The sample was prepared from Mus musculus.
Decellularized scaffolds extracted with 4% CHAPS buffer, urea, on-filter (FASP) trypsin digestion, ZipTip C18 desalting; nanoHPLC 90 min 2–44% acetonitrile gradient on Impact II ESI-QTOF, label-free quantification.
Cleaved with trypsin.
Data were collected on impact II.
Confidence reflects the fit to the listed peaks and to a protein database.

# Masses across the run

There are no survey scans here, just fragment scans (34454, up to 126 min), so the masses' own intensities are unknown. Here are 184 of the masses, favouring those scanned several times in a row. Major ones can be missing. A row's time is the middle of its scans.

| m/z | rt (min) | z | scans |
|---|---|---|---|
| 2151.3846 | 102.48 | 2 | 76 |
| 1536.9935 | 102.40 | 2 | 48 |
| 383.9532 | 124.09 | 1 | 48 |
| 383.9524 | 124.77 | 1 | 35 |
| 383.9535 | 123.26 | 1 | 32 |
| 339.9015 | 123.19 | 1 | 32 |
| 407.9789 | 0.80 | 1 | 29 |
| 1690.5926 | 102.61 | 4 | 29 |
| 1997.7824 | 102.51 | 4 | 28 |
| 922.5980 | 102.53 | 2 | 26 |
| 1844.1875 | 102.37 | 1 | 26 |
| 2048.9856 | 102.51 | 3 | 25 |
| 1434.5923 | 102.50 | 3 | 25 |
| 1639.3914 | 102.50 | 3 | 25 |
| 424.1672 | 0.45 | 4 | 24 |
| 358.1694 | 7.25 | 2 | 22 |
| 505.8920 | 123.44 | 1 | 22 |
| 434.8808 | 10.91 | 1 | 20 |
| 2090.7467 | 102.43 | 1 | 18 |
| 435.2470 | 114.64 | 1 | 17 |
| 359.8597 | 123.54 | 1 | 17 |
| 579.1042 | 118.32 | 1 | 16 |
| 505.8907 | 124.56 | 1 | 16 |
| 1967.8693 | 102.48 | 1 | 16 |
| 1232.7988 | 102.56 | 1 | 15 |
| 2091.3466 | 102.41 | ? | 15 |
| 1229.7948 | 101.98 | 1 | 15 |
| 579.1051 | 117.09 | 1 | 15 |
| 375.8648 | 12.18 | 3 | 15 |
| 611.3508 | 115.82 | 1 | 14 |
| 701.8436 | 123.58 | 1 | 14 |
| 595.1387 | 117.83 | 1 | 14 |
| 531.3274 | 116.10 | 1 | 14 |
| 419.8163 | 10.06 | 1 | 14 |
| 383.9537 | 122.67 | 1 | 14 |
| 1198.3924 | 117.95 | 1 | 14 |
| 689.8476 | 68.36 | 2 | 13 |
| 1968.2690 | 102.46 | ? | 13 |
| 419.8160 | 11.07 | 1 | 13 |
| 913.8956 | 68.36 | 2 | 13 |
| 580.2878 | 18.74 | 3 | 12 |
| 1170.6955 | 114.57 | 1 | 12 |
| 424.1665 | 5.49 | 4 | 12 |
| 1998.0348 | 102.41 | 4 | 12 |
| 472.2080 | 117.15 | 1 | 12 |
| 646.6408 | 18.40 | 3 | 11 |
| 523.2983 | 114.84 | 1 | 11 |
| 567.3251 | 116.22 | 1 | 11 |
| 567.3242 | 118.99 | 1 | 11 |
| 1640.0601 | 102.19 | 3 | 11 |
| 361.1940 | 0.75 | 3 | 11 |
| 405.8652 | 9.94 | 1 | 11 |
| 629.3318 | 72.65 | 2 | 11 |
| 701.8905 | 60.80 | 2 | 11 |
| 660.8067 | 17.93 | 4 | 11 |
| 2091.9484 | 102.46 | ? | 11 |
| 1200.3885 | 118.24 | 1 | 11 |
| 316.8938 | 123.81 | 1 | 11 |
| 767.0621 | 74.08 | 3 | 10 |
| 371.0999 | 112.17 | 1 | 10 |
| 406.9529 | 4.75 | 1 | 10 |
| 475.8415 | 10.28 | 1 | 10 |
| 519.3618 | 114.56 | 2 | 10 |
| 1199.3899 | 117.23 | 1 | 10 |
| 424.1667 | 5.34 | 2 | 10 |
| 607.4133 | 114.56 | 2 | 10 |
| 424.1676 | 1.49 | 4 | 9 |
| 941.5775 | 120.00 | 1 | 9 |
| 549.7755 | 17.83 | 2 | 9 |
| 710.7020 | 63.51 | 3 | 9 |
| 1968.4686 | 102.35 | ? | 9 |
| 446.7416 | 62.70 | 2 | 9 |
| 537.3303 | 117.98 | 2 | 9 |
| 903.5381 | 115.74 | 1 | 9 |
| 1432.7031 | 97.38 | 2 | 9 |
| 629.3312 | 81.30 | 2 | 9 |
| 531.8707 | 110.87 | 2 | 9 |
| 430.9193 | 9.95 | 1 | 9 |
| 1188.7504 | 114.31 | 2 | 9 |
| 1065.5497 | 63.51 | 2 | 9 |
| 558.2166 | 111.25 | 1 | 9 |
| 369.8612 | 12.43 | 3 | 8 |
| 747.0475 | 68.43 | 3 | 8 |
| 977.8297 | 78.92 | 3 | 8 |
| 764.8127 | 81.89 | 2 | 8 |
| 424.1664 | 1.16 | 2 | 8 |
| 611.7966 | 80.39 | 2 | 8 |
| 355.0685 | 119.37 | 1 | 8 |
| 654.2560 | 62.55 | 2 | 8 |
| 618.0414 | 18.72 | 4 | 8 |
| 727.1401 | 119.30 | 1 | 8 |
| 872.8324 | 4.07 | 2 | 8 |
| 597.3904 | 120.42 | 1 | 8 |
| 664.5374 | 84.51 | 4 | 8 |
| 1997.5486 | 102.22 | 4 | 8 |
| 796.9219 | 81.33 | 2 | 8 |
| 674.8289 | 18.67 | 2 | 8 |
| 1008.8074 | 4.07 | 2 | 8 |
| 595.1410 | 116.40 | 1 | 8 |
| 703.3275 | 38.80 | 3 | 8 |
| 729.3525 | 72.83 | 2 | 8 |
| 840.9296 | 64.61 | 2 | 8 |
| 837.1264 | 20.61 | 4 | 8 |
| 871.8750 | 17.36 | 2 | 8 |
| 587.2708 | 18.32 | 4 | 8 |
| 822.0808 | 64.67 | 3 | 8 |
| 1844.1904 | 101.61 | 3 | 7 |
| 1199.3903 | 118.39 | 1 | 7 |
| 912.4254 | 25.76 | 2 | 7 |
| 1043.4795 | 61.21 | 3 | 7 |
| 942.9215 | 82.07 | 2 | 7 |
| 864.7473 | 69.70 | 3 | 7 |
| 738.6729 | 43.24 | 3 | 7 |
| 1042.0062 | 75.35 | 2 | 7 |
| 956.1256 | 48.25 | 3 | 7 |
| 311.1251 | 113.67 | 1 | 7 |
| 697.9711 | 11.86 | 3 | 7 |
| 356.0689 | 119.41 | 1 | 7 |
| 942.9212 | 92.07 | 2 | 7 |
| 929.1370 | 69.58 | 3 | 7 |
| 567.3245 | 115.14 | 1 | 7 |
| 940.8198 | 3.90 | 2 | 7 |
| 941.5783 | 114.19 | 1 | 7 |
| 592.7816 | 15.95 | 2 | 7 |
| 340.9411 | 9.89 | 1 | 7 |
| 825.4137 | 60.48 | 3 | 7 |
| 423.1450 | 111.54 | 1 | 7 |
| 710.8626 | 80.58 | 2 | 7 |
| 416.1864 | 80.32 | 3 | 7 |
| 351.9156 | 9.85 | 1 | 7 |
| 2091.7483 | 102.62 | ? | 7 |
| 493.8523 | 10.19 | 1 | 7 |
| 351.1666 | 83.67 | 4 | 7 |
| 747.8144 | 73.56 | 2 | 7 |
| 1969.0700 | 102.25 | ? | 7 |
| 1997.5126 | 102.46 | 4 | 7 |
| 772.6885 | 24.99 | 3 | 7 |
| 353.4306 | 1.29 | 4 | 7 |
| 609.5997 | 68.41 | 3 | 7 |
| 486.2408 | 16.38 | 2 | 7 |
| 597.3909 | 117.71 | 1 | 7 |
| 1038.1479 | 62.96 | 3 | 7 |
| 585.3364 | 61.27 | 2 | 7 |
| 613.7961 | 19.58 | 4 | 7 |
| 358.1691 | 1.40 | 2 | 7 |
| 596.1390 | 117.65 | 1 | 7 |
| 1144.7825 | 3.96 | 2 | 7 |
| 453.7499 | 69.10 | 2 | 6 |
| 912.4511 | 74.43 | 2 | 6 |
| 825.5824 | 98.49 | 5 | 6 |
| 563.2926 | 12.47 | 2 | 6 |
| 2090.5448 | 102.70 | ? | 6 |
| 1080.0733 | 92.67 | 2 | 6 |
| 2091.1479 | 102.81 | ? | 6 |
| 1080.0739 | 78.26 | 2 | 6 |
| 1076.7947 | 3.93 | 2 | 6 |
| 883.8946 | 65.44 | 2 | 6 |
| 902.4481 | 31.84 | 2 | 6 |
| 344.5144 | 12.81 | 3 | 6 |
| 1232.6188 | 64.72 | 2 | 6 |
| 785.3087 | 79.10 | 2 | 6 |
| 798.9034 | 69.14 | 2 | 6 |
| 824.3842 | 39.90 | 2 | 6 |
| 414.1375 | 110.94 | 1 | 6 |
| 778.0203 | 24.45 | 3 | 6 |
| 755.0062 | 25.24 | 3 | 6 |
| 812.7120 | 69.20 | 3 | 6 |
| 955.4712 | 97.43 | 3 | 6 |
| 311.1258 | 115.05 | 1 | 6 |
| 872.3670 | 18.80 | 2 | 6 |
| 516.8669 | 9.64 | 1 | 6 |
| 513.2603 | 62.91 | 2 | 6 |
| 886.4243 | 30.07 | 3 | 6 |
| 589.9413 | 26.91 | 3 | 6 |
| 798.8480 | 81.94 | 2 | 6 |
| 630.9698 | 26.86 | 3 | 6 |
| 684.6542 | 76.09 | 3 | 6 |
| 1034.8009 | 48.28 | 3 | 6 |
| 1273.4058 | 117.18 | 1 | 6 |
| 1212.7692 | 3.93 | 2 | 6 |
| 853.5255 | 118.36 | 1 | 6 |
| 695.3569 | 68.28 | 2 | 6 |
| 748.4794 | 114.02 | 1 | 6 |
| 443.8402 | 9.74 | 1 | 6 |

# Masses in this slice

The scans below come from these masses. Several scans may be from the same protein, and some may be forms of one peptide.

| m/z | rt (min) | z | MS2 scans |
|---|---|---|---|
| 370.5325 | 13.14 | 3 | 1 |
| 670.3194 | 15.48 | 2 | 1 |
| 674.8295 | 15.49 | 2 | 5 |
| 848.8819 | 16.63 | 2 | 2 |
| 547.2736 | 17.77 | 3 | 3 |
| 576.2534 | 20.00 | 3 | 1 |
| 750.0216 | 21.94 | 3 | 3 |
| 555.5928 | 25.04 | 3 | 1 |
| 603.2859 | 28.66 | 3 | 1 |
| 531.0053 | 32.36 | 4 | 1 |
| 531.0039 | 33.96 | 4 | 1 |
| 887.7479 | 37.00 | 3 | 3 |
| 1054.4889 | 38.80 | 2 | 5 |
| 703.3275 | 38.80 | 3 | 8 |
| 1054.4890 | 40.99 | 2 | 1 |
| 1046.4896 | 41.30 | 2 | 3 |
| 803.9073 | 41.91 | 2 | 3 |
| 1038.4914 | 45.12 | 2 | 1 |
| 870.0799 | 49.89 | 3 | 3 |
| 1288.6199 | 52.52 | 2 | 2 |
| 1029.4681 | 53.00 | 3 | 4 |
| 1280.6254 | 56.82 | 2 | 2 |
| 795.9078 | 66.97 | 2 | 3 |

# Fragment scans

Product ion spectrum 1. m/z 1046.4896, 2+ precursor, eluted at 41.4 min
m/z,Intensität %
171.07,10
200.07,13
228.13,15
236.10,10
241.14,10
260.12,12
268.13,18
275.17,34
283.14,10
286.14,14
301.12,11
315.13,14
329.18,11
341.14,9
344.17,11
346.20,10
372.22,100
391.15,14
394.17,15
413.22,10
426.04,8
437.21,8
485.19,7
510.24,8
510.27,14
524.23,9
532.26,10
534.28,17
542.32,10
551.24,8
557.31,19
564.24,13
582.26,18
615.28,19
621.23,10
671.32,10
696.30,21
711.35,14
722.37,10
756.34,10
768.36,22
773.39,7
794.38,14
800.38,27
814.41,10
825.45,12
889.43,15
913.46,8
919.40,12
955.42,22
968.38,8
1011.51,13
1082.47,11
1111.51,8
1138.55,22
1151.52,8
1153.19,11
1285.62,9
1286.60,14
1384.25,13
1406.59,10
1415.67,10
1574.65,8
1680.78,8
Assigned peaks: 275.17 -> y3 +GAK | 372.22 -> y4 +P | 557.31 -> y6 +GQ | 800.38 -> y9 +GAD | 1138.55 -> y13 | 1285.62 -> y14 +F | 1680.78 -> y19 | 889.43 -> y20(2+) +P | 315.13 -> b4 | 582.26 -> b7 +PP[Oxidation]G | 1082.47 -> b13 | 394.17 -> b5-H2O | 564.24 -> b7-H2O | 268.13 -> int(GPP[Oxidation]) | 283.14 -> int(GQP)
First choice: GEAGPP[Oxidation]GPAGFAGPP[Oxidation]GADGQPGAK
Confidence in the match: 0.35
Protein: Collagen alpha-1(I) chain (Col1a1, P11087), if the peptide is right

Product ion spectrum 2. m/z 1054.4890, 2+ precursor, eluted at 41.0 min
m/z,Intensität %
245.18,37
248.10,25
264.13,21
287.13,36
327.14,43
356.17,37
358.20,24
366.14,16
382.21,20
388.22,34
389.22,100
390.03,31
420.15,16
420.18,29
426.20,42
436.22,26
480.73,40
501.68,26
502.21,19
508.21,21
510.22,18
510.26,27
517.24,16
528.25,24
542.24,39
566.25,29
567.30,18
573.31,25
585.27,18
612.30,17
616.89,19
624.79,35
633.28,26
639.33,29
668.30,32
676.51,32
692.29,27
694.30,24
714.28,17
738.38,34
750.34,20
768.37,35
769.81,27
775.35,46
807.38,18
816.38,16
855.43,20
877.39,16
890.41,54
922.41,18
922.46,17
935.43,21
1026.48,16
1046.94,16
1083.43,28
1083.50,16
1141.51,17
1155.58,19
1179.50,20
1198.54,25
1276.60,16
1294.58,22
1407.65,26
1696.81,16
Assigned peaks: 388.22 -> y4 | 573.31 -> y6 +GQ | 816.38 -> y9 +GAD | 1026.48 -> y11 +PP[Oxidation] | 1083.50 -> y12 +G | 1696.81 -> y19 | 750.34 -> b9 | 807.38 -> b10 +G
First choice: GEAGPP[Oxidation]GPAGFAGPP[Oxidation]GADGQP[Oxidation]GAK
Confidence in the match: 0.25
Close rivals: GEAGPPGP[Oxidation]AGFAGPP[Oxidation]GADGQP[Oxidation]GAK (prob. 0.15)
Protein: Collagen alpha-1(I) chain (Col1a1, P11087), if the peptide is right

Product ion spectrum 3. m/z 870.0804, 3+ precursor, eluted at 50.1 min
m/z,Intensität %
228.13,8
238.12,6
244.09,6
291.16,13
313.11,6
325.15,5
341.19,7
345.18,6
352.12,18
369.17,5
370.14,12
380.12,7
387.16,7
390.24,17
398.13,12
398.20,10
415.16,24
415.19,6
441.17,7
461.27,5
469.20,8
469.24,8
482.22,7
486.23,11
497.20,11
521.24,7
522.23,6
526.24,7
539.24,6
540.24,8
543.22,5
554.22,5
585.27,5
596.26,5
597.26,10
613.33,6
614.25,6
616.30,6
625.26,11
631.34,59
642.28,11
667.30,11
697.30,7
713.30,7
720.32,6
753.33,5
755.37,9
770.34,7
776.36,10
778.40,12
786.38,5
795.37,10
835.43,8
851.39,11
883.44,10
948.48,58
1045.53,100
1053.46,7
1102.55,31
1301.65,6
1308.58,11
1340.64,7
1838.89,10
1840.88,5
Assigned peaks: no ion series assigned
First choice: unassigned

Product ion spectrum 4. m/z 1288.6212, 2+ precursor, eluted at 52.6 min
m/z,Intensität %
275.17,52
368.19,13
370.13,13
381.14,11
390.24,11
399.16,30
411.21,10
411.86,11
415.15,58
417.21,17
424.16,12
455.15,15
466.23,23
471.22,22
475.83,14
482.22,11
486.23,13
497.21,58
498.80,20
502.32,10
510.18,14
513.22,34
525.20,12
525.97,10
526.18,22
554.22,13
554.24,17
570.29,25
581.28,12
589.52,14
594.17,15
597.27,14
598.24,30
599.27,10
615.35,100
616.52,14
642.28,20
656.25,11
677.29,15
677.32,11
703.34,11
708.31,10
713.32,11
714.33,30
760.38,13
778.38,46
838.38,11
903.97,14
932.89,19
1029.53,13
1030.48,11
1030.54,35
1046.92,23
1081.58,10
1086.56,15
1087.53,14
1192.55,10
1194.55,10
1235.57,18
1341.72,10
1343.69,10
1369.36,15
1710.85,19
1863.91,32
Assigned peaks: 275.17 -> y3 +GAK | 615.35 -> y7 | 1029.53 -> y11 | 1086.56 -> y12 +G | 903.97 -> y20(2+) | 1863.91 -> y21 +G | 415.15 -> b5 | 642.28 -> b8 +VGA | 713.32 -> b9 +A | 1235.57 -> b15 | 497.21 -> b6-NH3 | 554.22 -> b7-NH3 | 466.23 -> int(PP[Oxidation]GPT)
First choice: GNDGAVGAAGPP[Oxidation]GPTGPTGPP[Oxidation]GFP[Oxidation]GAVGAK
Confidence in the match: 0.30
Protein: Collagen alpha-1(I) chain (Col1a1, P11087), if the peptide is right

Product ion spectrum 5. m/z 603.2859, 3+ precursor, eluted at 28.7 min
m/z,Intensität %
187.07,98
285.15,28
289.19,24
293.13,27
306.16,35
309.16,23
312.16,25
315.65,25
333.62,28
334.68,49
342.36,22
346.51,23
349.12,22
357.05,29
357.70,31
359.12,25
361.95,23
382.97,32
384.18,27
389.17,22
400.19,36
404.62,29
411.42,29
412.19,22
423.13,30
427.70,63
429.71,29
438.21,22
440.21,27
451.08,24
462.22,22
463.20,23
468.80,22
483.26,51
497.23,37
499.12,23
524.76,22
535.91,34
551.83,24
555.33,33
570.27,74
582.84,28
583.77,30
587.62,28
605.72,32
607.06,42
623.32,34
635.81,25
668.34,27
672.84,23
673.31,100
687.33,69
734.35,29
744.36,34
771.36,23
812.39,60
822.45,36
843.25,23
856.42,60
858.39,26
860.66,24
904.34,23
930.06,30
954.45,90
Assigned peaks: 462.22 -> y4 | 687.33 -> y7 +PAG | 744.36 -> y8 +G | 954.45 -> y10 +PP[Oxidation] | 570.27 -> y12(2+) +QG | 734.35 -> y16(2+) | 187.07 -> b2 +GE | 412.19 -> b5 +PGA | 497.23 -> y11-H2O(2+)
First choice: GEPGATGVQGPP[Oxidation]GPAGEEGK
Confidence in the match: 0.35
Protein: Collagen alpha-1(I) chain (Col1a1, P11087), if the peptide is right

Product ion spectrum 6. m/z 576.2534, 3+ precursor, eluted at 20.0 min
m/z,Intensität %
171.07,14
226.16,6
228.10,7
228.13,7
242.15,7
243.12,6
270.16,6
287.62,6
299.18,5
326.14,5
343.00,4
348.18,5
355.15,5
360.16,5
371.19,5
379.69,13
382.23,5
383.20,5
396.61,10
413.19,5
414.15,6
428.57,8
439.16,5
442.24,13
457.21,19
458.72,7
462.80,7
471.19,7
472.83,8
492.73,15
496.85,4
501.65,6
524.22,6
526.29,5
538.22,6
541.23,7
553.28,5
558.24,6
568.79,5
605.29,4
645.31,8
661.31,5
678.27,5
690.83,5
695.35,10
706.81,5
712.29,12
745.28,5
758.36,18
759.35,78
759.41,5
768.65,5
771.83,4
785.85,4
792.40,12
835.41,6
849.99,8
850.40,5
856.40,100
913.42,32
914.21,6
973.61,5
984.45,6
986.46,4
Assigned peaks: 645.31 -> y6 | 758.36 -> y7 +P[Oxidation] | 379.69 -> y7(2+) | 541.23 -> b6
First choice: GEPGSP[Oxidation]GENGAP[Oxidation]GQMGPR
Confidence in the match: 0.15
Close rivals: GEP[Oxidation]GSPGENGAP[Oxidation]GQMGPR (prob. 0.15)
Protein: Collagen alpha-1(I) chain (Col1a1, P11087), if the peptide is right

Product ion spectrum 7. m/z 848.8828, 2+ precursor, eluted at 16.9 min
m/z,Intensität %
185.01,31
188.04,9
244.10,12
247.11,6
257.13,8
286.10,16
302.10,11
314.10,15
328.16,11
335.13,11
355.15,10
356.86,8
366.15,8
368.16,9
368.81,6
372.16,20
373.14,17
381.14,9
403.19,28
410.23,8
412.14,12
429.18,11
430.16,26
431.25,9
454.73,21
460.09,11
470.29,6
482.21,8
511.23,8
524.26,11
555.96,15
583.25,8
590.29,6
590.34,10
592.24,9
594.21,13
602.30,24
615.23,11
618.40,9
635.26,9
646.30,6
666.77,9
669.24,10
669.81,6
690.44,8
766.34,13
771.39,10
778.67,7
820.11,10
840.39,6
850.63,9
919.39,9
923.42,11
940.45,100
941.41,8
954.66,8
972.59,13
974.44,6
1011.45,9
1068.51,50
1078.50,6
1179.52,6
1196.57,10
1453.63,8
Assigned peaks: 940.45 -> y10 | 1068.51 -> y12 +GA | 1196.57 -> y13 +Q | 430.16 -> b5 | 923.42 -> y10-NH3 | 412.14 -> b5-H2O | 257.13 -> int(GAQ) | 328.16 -> int(AGAQ)
First choice: DGEAGAQGAP[Oxidation]GPAGP[Oxidation]AGER
Confidence in the match: 0.30
Protein: Collagen alpha-1(I) chain (Col1a1, P11087), if the peptide is right

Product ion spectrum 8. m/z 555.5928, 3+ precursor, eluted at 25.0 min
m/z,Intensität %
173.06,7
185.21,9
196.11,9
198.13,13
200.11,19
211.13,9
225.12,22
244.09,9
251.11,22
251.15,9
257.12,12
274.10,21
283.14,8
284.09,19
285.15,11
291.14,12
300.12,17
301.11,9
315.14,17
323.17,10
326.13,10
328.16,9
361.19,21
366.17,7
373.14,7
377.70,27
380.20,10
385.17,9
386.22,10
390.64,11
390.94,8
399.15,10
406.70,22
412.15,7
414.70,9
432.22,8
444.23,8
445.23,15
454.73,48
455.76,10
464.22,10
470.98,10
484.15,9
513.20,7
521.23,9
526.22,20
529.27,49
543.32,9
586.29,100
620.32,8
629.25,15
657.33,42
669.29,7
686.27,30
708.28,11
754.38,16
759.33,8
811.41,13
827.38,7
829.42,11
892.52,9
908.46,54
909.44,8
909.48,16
Assigned peaks: 361.19 -> y3 +GER | 432.22 -> y4 +A | 529.27 -> y5 +P | 586.29 -> y6 +G | 657.33 -> y7 +A | 754.38 -> y8 +P | 377.70 -> y8(2+) | 811.41 -> y9 +G | 908.46 -> y10 +P | 454.73 -> y10(2+) | 373.14 -> b4 | 629.25 -> b7 +GAQ | 686.27 -> b8 +G | 284.09 -> b3-H2O | 412.15 -> b5-H2O | 274.10 -> a3 | 257.12 -> int(GAQ) | 283.14 -> int(GAPG) | 323.17 -> int(APGP) | 328.16 -> int(AGAQ) | 380.20 -> int(PGPAG)
First choice: DGEAGAQGAPGPAGPAGER
Confidence in the match: 0.99
Protein: Collagen alpha-1(I) chain (Col1a1, P11087)

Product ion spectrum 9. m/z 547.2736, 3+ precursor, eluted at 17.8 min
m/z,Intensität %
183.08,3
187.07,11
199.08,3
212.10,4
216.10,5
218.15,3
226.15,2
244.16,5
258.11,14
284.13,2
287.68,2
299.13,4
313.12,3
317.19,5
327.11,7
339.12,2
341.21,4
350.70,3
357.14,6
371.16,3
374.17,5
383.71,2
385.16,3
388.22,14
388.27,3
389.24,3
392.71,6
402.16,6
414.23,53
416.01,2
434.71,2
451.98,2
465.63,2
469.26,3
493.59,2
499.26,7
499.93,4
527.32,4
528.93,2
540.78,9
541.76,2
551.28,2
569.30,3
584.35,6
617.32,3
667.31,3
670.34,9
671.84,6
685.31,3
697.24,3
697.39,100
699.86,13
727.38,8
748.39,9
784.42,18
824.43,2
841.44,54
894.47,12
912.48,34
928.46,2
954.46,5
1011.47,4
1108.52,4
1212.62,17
Assigned peaks: no ion series assigned
First choice: no peptide assigned

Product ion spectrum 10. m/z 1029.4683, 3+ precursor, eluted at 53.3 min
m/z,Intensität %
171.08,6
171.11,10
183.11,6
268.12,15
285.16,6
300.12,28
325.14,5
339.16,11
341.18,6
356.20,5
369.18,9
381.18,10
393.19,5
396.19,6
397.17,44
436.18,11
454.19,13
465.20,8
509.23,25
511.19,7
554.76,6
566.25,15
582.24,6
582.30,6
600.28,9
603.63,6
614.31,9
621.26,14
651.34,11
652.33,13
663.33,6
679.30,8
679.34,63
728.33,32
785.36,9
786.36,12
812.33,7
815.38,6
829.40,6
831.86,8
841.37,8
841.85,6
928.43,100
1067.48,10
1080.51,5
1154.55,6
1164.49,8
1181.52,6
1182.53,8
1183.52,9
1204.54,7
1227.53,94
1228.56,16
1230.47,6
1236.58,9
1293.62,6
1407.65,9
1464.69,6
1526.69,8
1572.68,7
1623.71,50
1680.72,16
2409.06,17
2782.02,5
Assigned peaks: 614.31 -> y6 | 815.38 -> y9 +GGS | 928.43 -> y10 +P[Oxidation] | 1227.53 -> y13 +P[Oxidation]GE | 1623.71 -> y17 | 1680.72 -> y18 +G | 1204.54 -> y25(2+) | 171.11 -> b2 +GL | 341.18 -> b4 +P[Oxidation]G | 679.34 -> b8 | 831.86 -> y18-H2O(2+) | 171.08 -> int(P[Oxidation]G) | 300.12 -> int(P[Oxidation]GE) | 381.18 -> int(P[Oxidation]GPP[Oxidation]) | 396.19 -> int(P[Oxidation]GPQ) | 397.17 -> int(PP[Oxidation]GE) | 600.28 -> int(P[Oxidation]GPQGF)
First choice: GLP[Oxidation]GPP[Oxidation]GAP[Oxidation]GPQGFQGPP[Oxidation]GEP[Oxidation]GEP[Oxidation]GGSGPMGPR
Confidence in the match: 0.35
Protein: Collagen alpha-1(I) chain (Col1a1, P11087), if the peptide is right

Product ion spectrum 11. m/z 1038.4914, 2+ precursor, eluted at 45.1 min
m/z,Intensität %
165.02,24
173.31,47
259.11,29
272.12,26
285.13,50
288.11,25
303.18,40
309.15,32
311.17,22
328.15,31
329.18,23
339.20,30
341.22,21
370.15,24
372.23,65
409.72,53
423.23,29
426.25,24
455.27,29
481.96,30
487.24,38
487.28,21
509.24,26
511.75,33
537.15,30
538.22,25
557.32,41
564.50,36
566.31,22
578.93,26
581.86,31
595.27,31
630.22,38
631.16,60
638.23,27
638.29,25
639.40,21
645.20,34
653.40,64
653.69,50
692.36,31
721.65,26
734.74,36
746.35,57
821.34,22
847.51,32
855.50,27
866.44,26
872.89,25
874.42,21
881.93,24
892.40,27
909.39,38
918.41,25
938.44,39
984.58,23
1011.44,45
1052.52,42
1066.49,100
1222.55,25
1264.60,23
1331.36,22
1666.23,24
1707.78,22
Assigned peaks: no ion series assigned
First choice: no confident match

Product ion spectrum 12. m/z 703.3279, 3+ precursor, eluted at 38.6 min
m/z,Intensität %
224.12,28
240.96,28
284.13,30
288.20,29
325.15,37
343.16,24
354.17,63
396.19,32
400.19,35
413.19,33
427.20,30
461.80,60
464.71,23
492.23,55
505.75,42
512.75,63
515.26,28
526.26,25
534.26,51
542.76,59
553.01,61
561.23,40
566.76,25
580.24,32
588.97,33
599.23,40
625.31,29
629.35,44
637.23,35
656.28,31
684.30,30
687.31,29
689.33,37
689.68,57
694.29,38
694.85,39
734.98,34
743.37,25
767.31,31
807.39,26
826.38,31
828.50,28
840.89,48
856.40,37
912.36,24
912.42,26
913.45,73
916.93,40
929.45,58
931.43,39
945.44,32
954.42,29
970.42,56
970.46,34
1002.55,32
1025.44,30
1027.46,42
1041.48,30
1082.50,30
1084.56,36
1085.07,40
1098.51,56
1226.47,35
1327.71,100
Assigned peaks: 743.37 -> y8 | 913.45 -> y10 +P[Oxidation]G | 505.75 -> y11(2+) +P | 534.26 -> y12(2+) +G | 840.89 -> y19(2+) | 970.42 -> b11 | 1041.48 -> b12 +A | 916.93 -> y21-H2O(2+) | 580.24 -> b7-H2O
First choice: GEAGP[Oxidation]P[Oxidation]GPAGFAGPP[Oxidation]GADGQPGAK
Confidence in the match: 0.30
Protein: Collagen alpha-1(I) chain (Col1a1, P11087), if the peptide is right

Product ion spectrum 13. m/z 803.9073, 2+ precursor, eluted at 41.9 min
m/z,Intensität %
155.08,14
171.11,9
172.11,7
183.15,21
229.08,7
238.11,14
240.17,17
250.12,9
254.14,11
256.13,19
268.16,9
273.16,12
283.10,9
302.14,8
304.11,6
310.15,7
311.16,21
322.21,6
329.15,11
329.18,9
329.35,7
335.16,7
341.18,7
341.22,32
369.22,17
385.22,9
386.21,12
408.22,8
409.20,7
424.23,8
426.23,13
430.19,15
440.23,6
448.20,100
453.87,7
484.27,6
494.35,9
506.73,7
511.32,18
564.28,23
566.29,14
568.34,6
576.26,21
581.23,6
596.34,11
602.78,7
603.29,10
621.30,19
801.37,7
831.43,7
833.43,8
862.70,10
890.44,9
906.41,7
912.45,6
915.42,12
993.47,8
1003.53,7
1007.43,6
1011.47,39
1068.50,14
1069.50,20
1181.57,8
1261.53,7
Assigned peaks: no ion series assigned
First choice: none found

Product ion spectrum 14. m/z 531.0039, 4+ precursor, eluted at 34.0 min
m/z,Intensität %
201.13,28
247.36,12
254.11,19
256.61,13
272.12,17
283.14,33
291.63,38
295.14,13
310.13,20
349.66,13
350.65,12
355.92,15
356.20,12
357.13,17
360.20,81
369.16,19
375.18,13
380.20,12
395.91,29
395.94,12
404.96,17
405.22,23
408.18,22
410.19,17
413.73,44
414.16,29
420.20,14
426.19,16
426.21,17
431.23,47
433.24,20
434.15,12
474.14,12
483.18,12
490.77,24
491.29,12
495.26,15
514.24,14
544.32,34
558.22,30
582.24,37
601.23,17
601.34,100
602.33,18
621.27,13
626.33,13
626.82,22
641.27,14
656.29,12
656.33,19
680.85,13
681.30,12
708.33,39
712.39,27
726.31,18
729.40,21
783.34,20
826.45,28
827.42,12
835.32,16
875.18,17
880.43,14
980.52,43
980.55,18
Assigned peaks: 360.20 -> y3 +GQR | 544.32 -> y5 +IA | 601.34 -> y6 +G | 729.40 -> y7 +Q | 826.45 -> y8 +P | 413.73 -> y8(2+) | 980.52 -> y10 +PG | 490.77 -> y10(2+) | 626.33 -> y13(2+) +P[Oxidation]GT | 558.22 -> b7 | 726.31 -> b9 +PA | 483.18 -> b6-H2O | 414.16 -> int(P[Oxidation]GADG)
First choice: GSP[Oxidation]GADGPAGSP[Oxidation]GTPGPQGIAGQR
Confidence in the match: 0.35
Protein: Collagen alpha-1(I) chain (Col1a1, P11087), if the peptide is right

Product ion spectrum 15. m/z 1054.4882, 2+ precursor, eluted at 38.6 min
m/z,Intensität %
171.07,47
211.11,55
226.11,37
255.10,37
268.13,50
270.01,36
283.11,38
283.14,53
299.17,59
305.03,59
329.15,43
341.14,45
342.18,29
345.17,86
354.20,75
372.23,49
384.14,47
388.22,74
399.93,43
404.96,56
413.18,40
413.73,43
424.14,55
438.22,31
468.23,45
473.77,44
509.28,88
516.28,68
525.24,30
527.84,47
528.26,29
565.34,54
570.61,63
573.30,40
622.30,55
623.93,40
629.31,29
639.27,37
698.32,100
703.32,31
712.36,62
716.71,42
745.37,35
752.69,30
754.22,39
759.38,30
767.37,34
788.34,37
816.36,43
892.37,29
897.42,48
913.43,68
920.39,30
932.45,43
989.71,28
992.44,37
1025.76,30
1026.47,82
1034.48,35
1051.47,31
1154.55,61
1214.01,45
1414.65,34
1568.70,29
Assigned peaks: 388.22 -> y4 | 516.28 -> y5 +Q | 573.30 -> y6 +G | 759.38 -> y8 +AD | 913.43 -> y10 +PG | 1026.47 -> y11 +P[Oxidation] | 1154.55 -> y13 +AG | 897.42 -> y20(2+)
First choice: GEAGPP[Oxidation]GPAGFAGP[Oxidation]PGADGQP[Oxidation]GAK
Confidence in the match: 0.20
Close rivals: GEAGPP[Oxidation]GPAGFAGPP[Oxidation]GADGQP[Oxidation]GAK (prob. 0.15)
Protein: Collagen alpha-1(I) chain (Col1a1, P11087), if the peptide is right

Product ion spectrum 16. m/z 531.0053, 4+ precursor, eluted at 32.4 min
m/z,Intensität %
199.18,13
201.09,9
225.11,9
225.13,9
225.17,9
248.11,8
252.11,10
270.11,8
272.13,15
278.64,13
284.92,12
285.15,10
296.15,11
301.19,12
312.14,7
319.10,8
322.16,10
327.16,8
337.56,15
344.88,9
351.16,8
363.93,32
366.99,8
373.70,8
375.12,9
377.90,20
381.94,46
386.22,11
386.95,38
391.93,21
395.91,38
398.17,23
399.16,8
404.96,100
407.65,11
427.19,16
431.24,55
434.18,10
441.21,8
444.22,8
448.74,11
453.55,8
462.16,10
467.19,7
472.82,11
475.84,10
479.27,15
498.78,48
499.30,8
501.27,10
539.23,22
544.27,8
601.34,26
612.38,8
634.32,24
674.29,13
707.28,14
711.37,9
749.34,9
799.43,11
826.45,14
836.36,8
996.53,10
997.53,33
Assigned peaks: 431.24 -> y4 | 601.34 -> y6 +GI | 826.45 -> y8 +PQ | 996.53 -> y10 +P[Oxidation]G | 634.32 -> y13(2+) +P[Oxidation]GT | 467.19 -> b6-H2O | 836.36 -> b11-H2O
First choice: GSPGADGPAGSP[Oxidation]GTP[Oxidation]GPQGIAGQR
Confidence in the match: 0.35
Protein: Collagen alpha-1(I) chain (Col1a1, P11087), if the peptide is right

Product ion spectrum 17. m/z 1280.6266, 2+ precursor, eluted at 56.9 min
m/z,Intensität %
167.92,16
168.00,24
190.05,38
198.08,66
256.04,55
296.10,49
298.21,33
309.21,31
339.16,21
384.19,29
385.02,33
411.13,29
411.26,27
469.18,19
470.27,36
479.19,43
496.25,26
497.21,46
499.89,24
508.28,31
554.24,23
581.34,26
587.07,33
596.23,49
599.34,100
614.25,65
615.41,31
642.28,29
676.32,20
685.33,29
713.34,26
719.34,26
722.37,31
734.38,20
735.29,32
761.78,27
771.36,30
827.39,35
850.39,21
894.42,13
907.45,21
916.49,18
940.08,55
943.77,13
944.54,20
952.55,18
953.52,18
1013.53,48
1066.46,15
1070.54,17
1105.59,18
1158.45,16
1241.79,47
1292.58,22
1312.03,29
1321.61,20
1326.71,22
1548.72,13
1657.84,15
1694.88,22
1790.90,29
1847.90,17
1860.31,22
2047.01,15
Assigned peaks: 599.34 -> y7 | 916.49 -> y10 +P[Oxidation]GF | 1013.53 -> y11 +P | 1070.54 -> y12 +G | 1790.90 -> y20 | 1847.90 -> y21 +G | 2047.01 -> y24 +GAA | 642.28 -> b8 | 1292.58 -> b16
First choice: GNDGAVGAAGPP[Oxidation]GPTGPTGPP[Oxidation]GFPGAVGAK
Confidence in the match: 0.35
Protein: Collagen alpha-1(I) chain (Col1a1, P11087), if the peptide is right

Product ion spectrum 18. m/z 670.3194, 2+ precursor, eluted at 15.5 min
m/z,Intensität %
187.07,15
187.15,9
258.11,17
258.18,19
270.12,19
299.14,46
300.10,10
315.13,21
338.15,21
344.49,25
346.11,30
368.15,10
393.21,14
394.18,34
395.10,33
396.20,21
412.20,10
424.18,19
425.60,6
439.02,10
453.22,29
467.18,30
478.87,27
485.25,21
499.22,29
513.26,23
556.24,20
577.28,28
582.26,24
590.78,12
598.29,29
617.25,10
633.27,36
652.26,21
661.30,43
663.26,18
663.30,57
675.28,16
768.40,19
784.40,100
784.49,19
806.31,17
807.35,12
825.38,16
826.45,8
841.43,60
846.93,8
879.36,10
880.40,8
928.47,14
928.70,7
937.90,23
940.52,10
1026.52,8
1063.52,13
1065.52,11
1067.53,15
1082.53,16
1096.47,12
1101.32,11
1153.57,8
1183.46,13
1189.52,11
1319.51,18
Assigned peaks: 784.40 -> y8 | 841.43 -> y9 +G | 928.47 -> y10 +S | 513.26 -> y11(2+) +P | 1082.53 -> y12 +G | 1153.57 -> y13 +A | 577.28 -> y13(2+) | 258.11 -> b3 +GEA | 315.13 -> b4 +G | 499.22 -> b6 +PS | 556.24 -> b7 +G | 1065.52 -> y12-NH3 | 394.18 -> b5-H2O | 661.30 -> p-H2O(2+)
First choice: GEAGPSGP[Oxidation]P[Oxidation]GPTGAR
Confidence in the match: 0.20
Close rivals: GEAGPSGPP[Oxidation]GP[Oxidation]TGAR (prob. 0.15)
Protein: Collagen alpha-1(I) chain (Col1a1, P11087), if the peptide is right

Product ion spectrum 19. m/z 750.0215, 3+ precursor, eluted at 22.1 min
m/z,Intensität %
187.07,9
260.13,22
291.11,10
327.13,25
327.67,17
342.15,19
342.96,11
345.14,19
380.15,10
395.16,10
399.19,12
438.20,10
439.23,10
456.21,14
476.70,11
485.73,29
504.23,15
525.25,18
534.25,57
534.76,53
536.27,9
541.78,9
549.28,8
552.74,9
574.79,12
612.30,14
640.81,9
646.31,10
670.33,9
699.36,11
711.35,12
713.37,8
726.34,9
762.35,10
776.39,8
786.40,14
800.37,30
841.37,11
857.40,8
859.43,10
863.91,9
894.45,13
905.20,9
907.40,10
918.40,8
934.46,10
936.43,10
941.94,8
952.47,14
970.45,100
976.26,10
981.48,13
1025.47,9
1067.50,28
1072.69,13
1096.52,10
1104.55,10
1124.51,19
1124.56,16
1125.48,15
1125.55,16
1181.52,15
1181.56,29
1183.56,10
Assigned peaks: 800.37 -> y8 | 857.40 -> y9 +G | 970.45 -> y10 +P[Oxidation] | 485.73 -> y10(2+) | 1067.50 -> y11 +P | 534.25 -> y11(2+) | 1124.51 -> y12 +G | 612.30 -> y13(2+) +V | 952.47 -> y20(2+) | 187.07 -> b2 +GE | 345.14 -> b4 +TG | 1025.47 -> b11 | 1181.56 -> b13 +VG | 525.25 -> y11-H2O(2+) | 859.43 -> y18-H2O(2+) | 327.13 -> b4-H2O | 504.23 -> b11-H2O(2+) | 260.13 -> a3
First choice: GETGPAGRP[Oxidation]GEVGPP[Oxidation]GP[Oxidation]P[Oxidation]GP[Oxidation]AGEK
Confidence in the match: 0.35
Protein: Collagen alpha-1(I) chain (Col1a1, P11087), if the peptide is right

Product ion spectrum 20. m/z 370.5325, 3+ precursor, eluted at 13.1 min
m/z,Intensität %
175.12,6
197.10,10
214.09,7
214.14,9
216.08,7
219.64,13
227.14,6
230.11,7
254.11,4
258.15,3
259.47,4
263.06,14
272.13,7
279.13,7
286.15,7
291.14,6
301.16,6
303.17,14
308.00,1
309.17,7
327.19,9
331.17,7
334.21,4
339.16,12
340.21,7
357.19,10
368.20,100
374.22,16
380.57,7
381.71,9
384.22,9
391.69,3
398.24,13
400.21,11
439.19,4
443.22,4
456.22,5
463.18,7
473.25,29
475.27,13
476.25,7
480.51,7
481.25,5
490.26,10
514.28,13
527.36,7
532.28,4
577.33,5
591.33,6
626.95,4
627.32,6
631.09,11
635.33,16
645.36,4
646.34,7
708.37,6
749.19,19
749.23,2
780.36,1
Assigned peaks: 175.12 -> y1 +R | 303.17 -> y3 +GA | 374.22 -> y4 +A | 475.27 -> y5 +T | 532.28 -> y6 +G | 400.21 -> y9(2+) +GPP[Oxidation] | 368.20 -> b4 | 635.33 -> b7 +PP[Oxidation]G | 286.15 -> y3-NH3 | 357.19 -> y4-NH3 | 514.28 -> y6-H2O | 627.32 -> y7-H2O | 391.69 -> y9-NH3(2+) | 197.10 -> b2-NH3 | 309.17 -> b7-H2O(2+) | 340.21 -> a4
First choice: GRPGPP[Oxidation]GTAGAR
Confidence in the match: 0.60
Close rivals: GRPGP[Oxidation]PGTAGAR (prob. 0.10); GRP[Oxidation]GPPGTAGAR (prob. 0.05)
Protein: Collagen alpha-1(I) chain (Col1a1, P11087), if the peptide is right

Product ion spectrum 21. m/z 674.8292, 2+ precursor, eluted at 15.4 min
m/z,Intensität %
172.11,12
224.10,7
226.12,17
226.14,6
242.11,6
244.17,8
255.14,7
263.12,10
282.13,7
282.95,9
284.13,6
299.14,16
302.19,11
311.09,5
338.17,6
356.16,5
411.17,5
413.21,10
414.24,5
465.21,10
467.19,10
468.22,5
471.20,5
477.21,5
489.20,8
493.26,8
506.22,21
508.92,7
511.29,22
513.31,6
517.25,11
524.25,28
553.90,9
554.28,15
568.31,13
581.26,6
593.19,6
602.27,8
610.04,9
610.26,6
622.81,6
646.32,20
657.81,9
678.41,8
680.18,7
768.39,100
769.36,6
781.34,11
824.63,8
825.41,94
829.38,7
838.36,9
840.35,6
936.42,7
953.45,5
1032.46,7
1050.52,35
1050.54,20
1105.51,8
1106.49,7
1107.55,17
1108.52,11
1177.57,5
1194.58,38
Assigned peaks: 511.29 -> y5 | 568.31 -> y6 +G | 768.39 -> y8 +P[Oxidation]S | 825.41 -> y9 +G | 413.21 -> y9(2+) | 1050.52 -> y11 +PQ | 1107.55 -> y12 +G | 554.28 -> y12(2+) | 1194.58 -> y13 +S | 646.32 -> y14(2+) +P | 242.11 -> b3 +GPS | 299.14 -> b4 +G | 524.25 -> b6 +PQ | 581.26 -> b7 +G | 781.34 -> b9 +P[Oxidation]S | 838.36 -> b10 +G | 1105.51 -> b13 +PP[Oxidation]G | 517.25 -> y11-NH3(2+) | 1177.57 -> y13-NH3 | 224.10 -> b3-H2O | 226.12 -> int(PQ)
First choice: GPSGPQGP[Oxidation]SGPP[Oxidation]GPK
Confidence in the match: 0.70
Protein: Collagen alpha-1(I) chain (Col1a1, P11087), if the peptide is right

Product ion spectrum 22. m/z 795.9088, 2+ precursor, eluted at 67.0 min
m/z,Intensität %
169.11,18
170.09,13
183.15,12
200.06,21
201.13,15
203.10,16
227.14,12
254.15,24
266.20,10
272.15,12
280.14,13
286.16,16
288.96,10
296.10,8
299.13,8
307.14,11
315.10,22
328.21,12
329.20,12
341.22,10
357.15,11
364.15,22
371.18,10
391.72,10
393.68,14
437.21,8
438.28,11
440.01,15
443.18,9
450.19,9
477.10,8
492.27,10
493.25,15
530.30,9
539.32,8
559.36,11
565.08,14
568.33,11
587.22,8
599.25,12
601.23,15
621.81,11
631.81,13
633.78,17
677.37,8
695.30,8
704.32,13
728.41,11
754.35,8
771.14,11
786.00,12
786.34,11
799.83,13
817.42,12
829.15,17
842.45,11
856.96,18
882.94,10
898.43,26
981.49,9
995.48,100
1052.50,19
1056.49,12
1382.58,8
Assigned peaks: 898.43 -> y10 | 995.48 -> y11 +P | 1052.50 -> y12 +G | 631.81 -> y14(2+) +PI | 539.32 -> b6 | 254.15 -> b3-H2O
First choice: GLTGPIGPP[Oxidation]GPAGAP[Oxidation]GDK
Confidence in the match: 0.35
Protein: Collagen alpha-1(I) chain (Col1a1, P11087), if the peptide is right

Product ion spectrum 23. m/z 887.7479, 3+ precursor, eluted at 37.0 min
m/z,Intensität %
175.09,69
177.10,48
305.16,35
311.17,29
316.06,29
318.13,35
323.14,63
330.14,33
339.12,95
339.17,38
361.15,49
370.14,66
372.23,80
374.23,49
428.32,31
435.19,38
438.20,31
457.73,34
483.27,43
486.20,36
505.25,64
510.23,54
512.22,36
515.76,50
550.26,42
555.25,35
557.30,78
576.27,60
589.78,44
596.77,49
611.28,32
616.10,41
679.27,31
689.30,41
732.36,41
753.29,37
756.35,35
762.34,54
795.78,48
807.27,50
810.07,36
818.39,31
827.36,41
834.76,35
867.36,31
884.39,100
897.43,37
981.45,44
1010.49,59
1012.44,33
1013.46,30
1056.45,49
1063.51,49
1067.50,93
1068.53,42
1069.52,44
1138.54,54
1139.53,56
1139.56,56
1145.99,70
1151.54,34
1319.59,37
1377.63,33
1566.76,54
Assigned peaks: 372.23 -> y4 | 557.30 -> y6 +GQ | 1010.49 -> y11 | 1067.50 -> y12 +G | 1138.54 -> y13 +A | 827.36 -> b9 | 884.39 -> b10 +G | 981.45 -> b11 +P | 1319.59 -> b15 | 762.34 -> b17(2+) +GF | 867.36 -> b10-NH3
First choice: GAP[Oxidation]GDRGEAGPP[Oxidation]GPAGFAGPP[Oxidation]GADGQPGAK
Confidence in the match: 0.25
Close rivals: GAP[Oxidation]GDRGEAGPP[Oxidation]GPAGFAGP[Oxidation]PGADGQPGAK (prob. 0.10)
Protein: Collagen alpha-1(I) chain (Col1a1, P11087), if the peptide is right

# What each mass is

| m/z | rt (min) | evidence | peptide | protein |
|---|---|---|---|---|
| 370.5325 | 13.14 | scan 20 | GRPGPP[Oxidation]GTAGAR (uncertain) | Col1a1, if the peptide is right |
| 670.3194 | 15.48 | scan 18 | GEAGPSGP[Oxidation]P[Oxidation]GPTGAR (only a guess) | Col1a1, if the peptide is right |
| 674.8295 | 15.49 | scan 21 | GPSGPQGP[Oxidation]SGPP[Oxidation]GPK (uncertain) | Col1a1, if the peptide is right |
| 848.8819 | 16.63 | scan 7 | DGEAGAQGAP[Oxidation]GPAGP[Oxidation]AGER (only a guess) | Col1a1, if the peptide is right |
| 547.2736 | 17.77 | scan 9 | unlabelled | - |
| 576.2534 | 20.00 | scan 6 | GEPGSP[Oxidation]GENGAP[Oxidation]GQMGPR (only a guess) | Col1a1, if the peptide is right |
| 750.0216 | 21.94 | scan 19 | GETGPAGRP[Oxidation]GEVGPP[Oxidation]GP[Oxidation]P[Oxidation]GP[Oxidation]AGEK (only a guess) | Col1a1, if the peptide is right |
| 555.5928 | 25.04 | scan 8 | DGEAGAQGAPGPAGPAGER | Col1a1 |
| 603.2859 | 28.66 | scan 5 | GEPGATGVQGPP[Oxidation]GPAGEEGK (only a guess) | Col1a1, if the peptide is right |
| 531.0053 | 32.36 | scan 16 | GSPGADGPAGSP[Oxidation]GTP[Oxidation]GPQGIAGQR (only a guess) | Col1a1, if the peptide is right |
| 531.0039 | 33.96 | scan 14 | GSP[Oxidation]GADGPAGSP[Oxidation]GTPGPQGIAGQR (only a guess) | Col1a1, if the peptide is right |
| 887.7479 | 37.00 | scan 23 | GAP[Oxidation]GDRGEAGPP[Oxidation]GPAGFAGPP[Oxidation]GADGQPGAK (only a guess) | Col1a1, if the peptide is right |
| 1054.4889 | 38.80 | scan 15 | GEAGPP[Oxidation]GPAGFAGP[Oxidation]PGADGQP[Oxidation]GAK (only a guess) | Col1a1, if the peptide is right |
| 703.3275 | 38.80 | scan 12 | GEAGP[Oxidation]P[Oxidation]GPAGFAGPP[Oxidation]GADGQPGAK (only a guess) | Col1a1, if the peptide is right |
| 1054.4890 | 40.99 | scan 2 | GEAGPP[Oxidation]GPAGFAGPP[Oxidation]GADGQP[Oxidation]GAK (only a guess) | Col1a1, if the peptide is right |
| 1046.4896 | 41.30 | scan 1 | GEAGPP[Oxidation]GPAGFAGPP[Oxidation]GADGQPGAK (only a guess) | Col1a1, if the peptide is right |
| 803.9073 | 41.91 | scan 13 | unlabelled | - |
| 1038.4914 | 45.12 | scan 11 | unlabelled | - |
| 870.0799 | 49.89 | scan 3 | unlabelled | - |
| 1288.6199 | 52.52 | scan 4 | GNDGAVGAAGPP[Oxidation]GPTGPTGPP[Oxidation]GFP[Oxidation]GAVGAK (only a guess) | Col1a1, if the peptide is right |
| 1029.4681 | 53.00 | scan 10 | GLP[Oxidation]GPP[Oxidation]GAP[Oxidation]GPQGFQGPP[Oxidation]GEP[Oxidation]GEP[Oxidation]GGSGPMGPR (only a guess) | Col1a1, if the peptide is right |
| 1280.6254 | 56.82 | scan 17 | GNDGAVGAAGPP[Oxidation]GPTGPTGPP[Oxidation]GFPGAVGAK (only a guess) | Col1a1, if the peptide is right |
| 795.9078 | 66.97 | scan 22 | GLTGPIGPP[Oxidation]GPAGAP[Oxidation]GDK (only a guess) | Col1a1, if the peptide is right |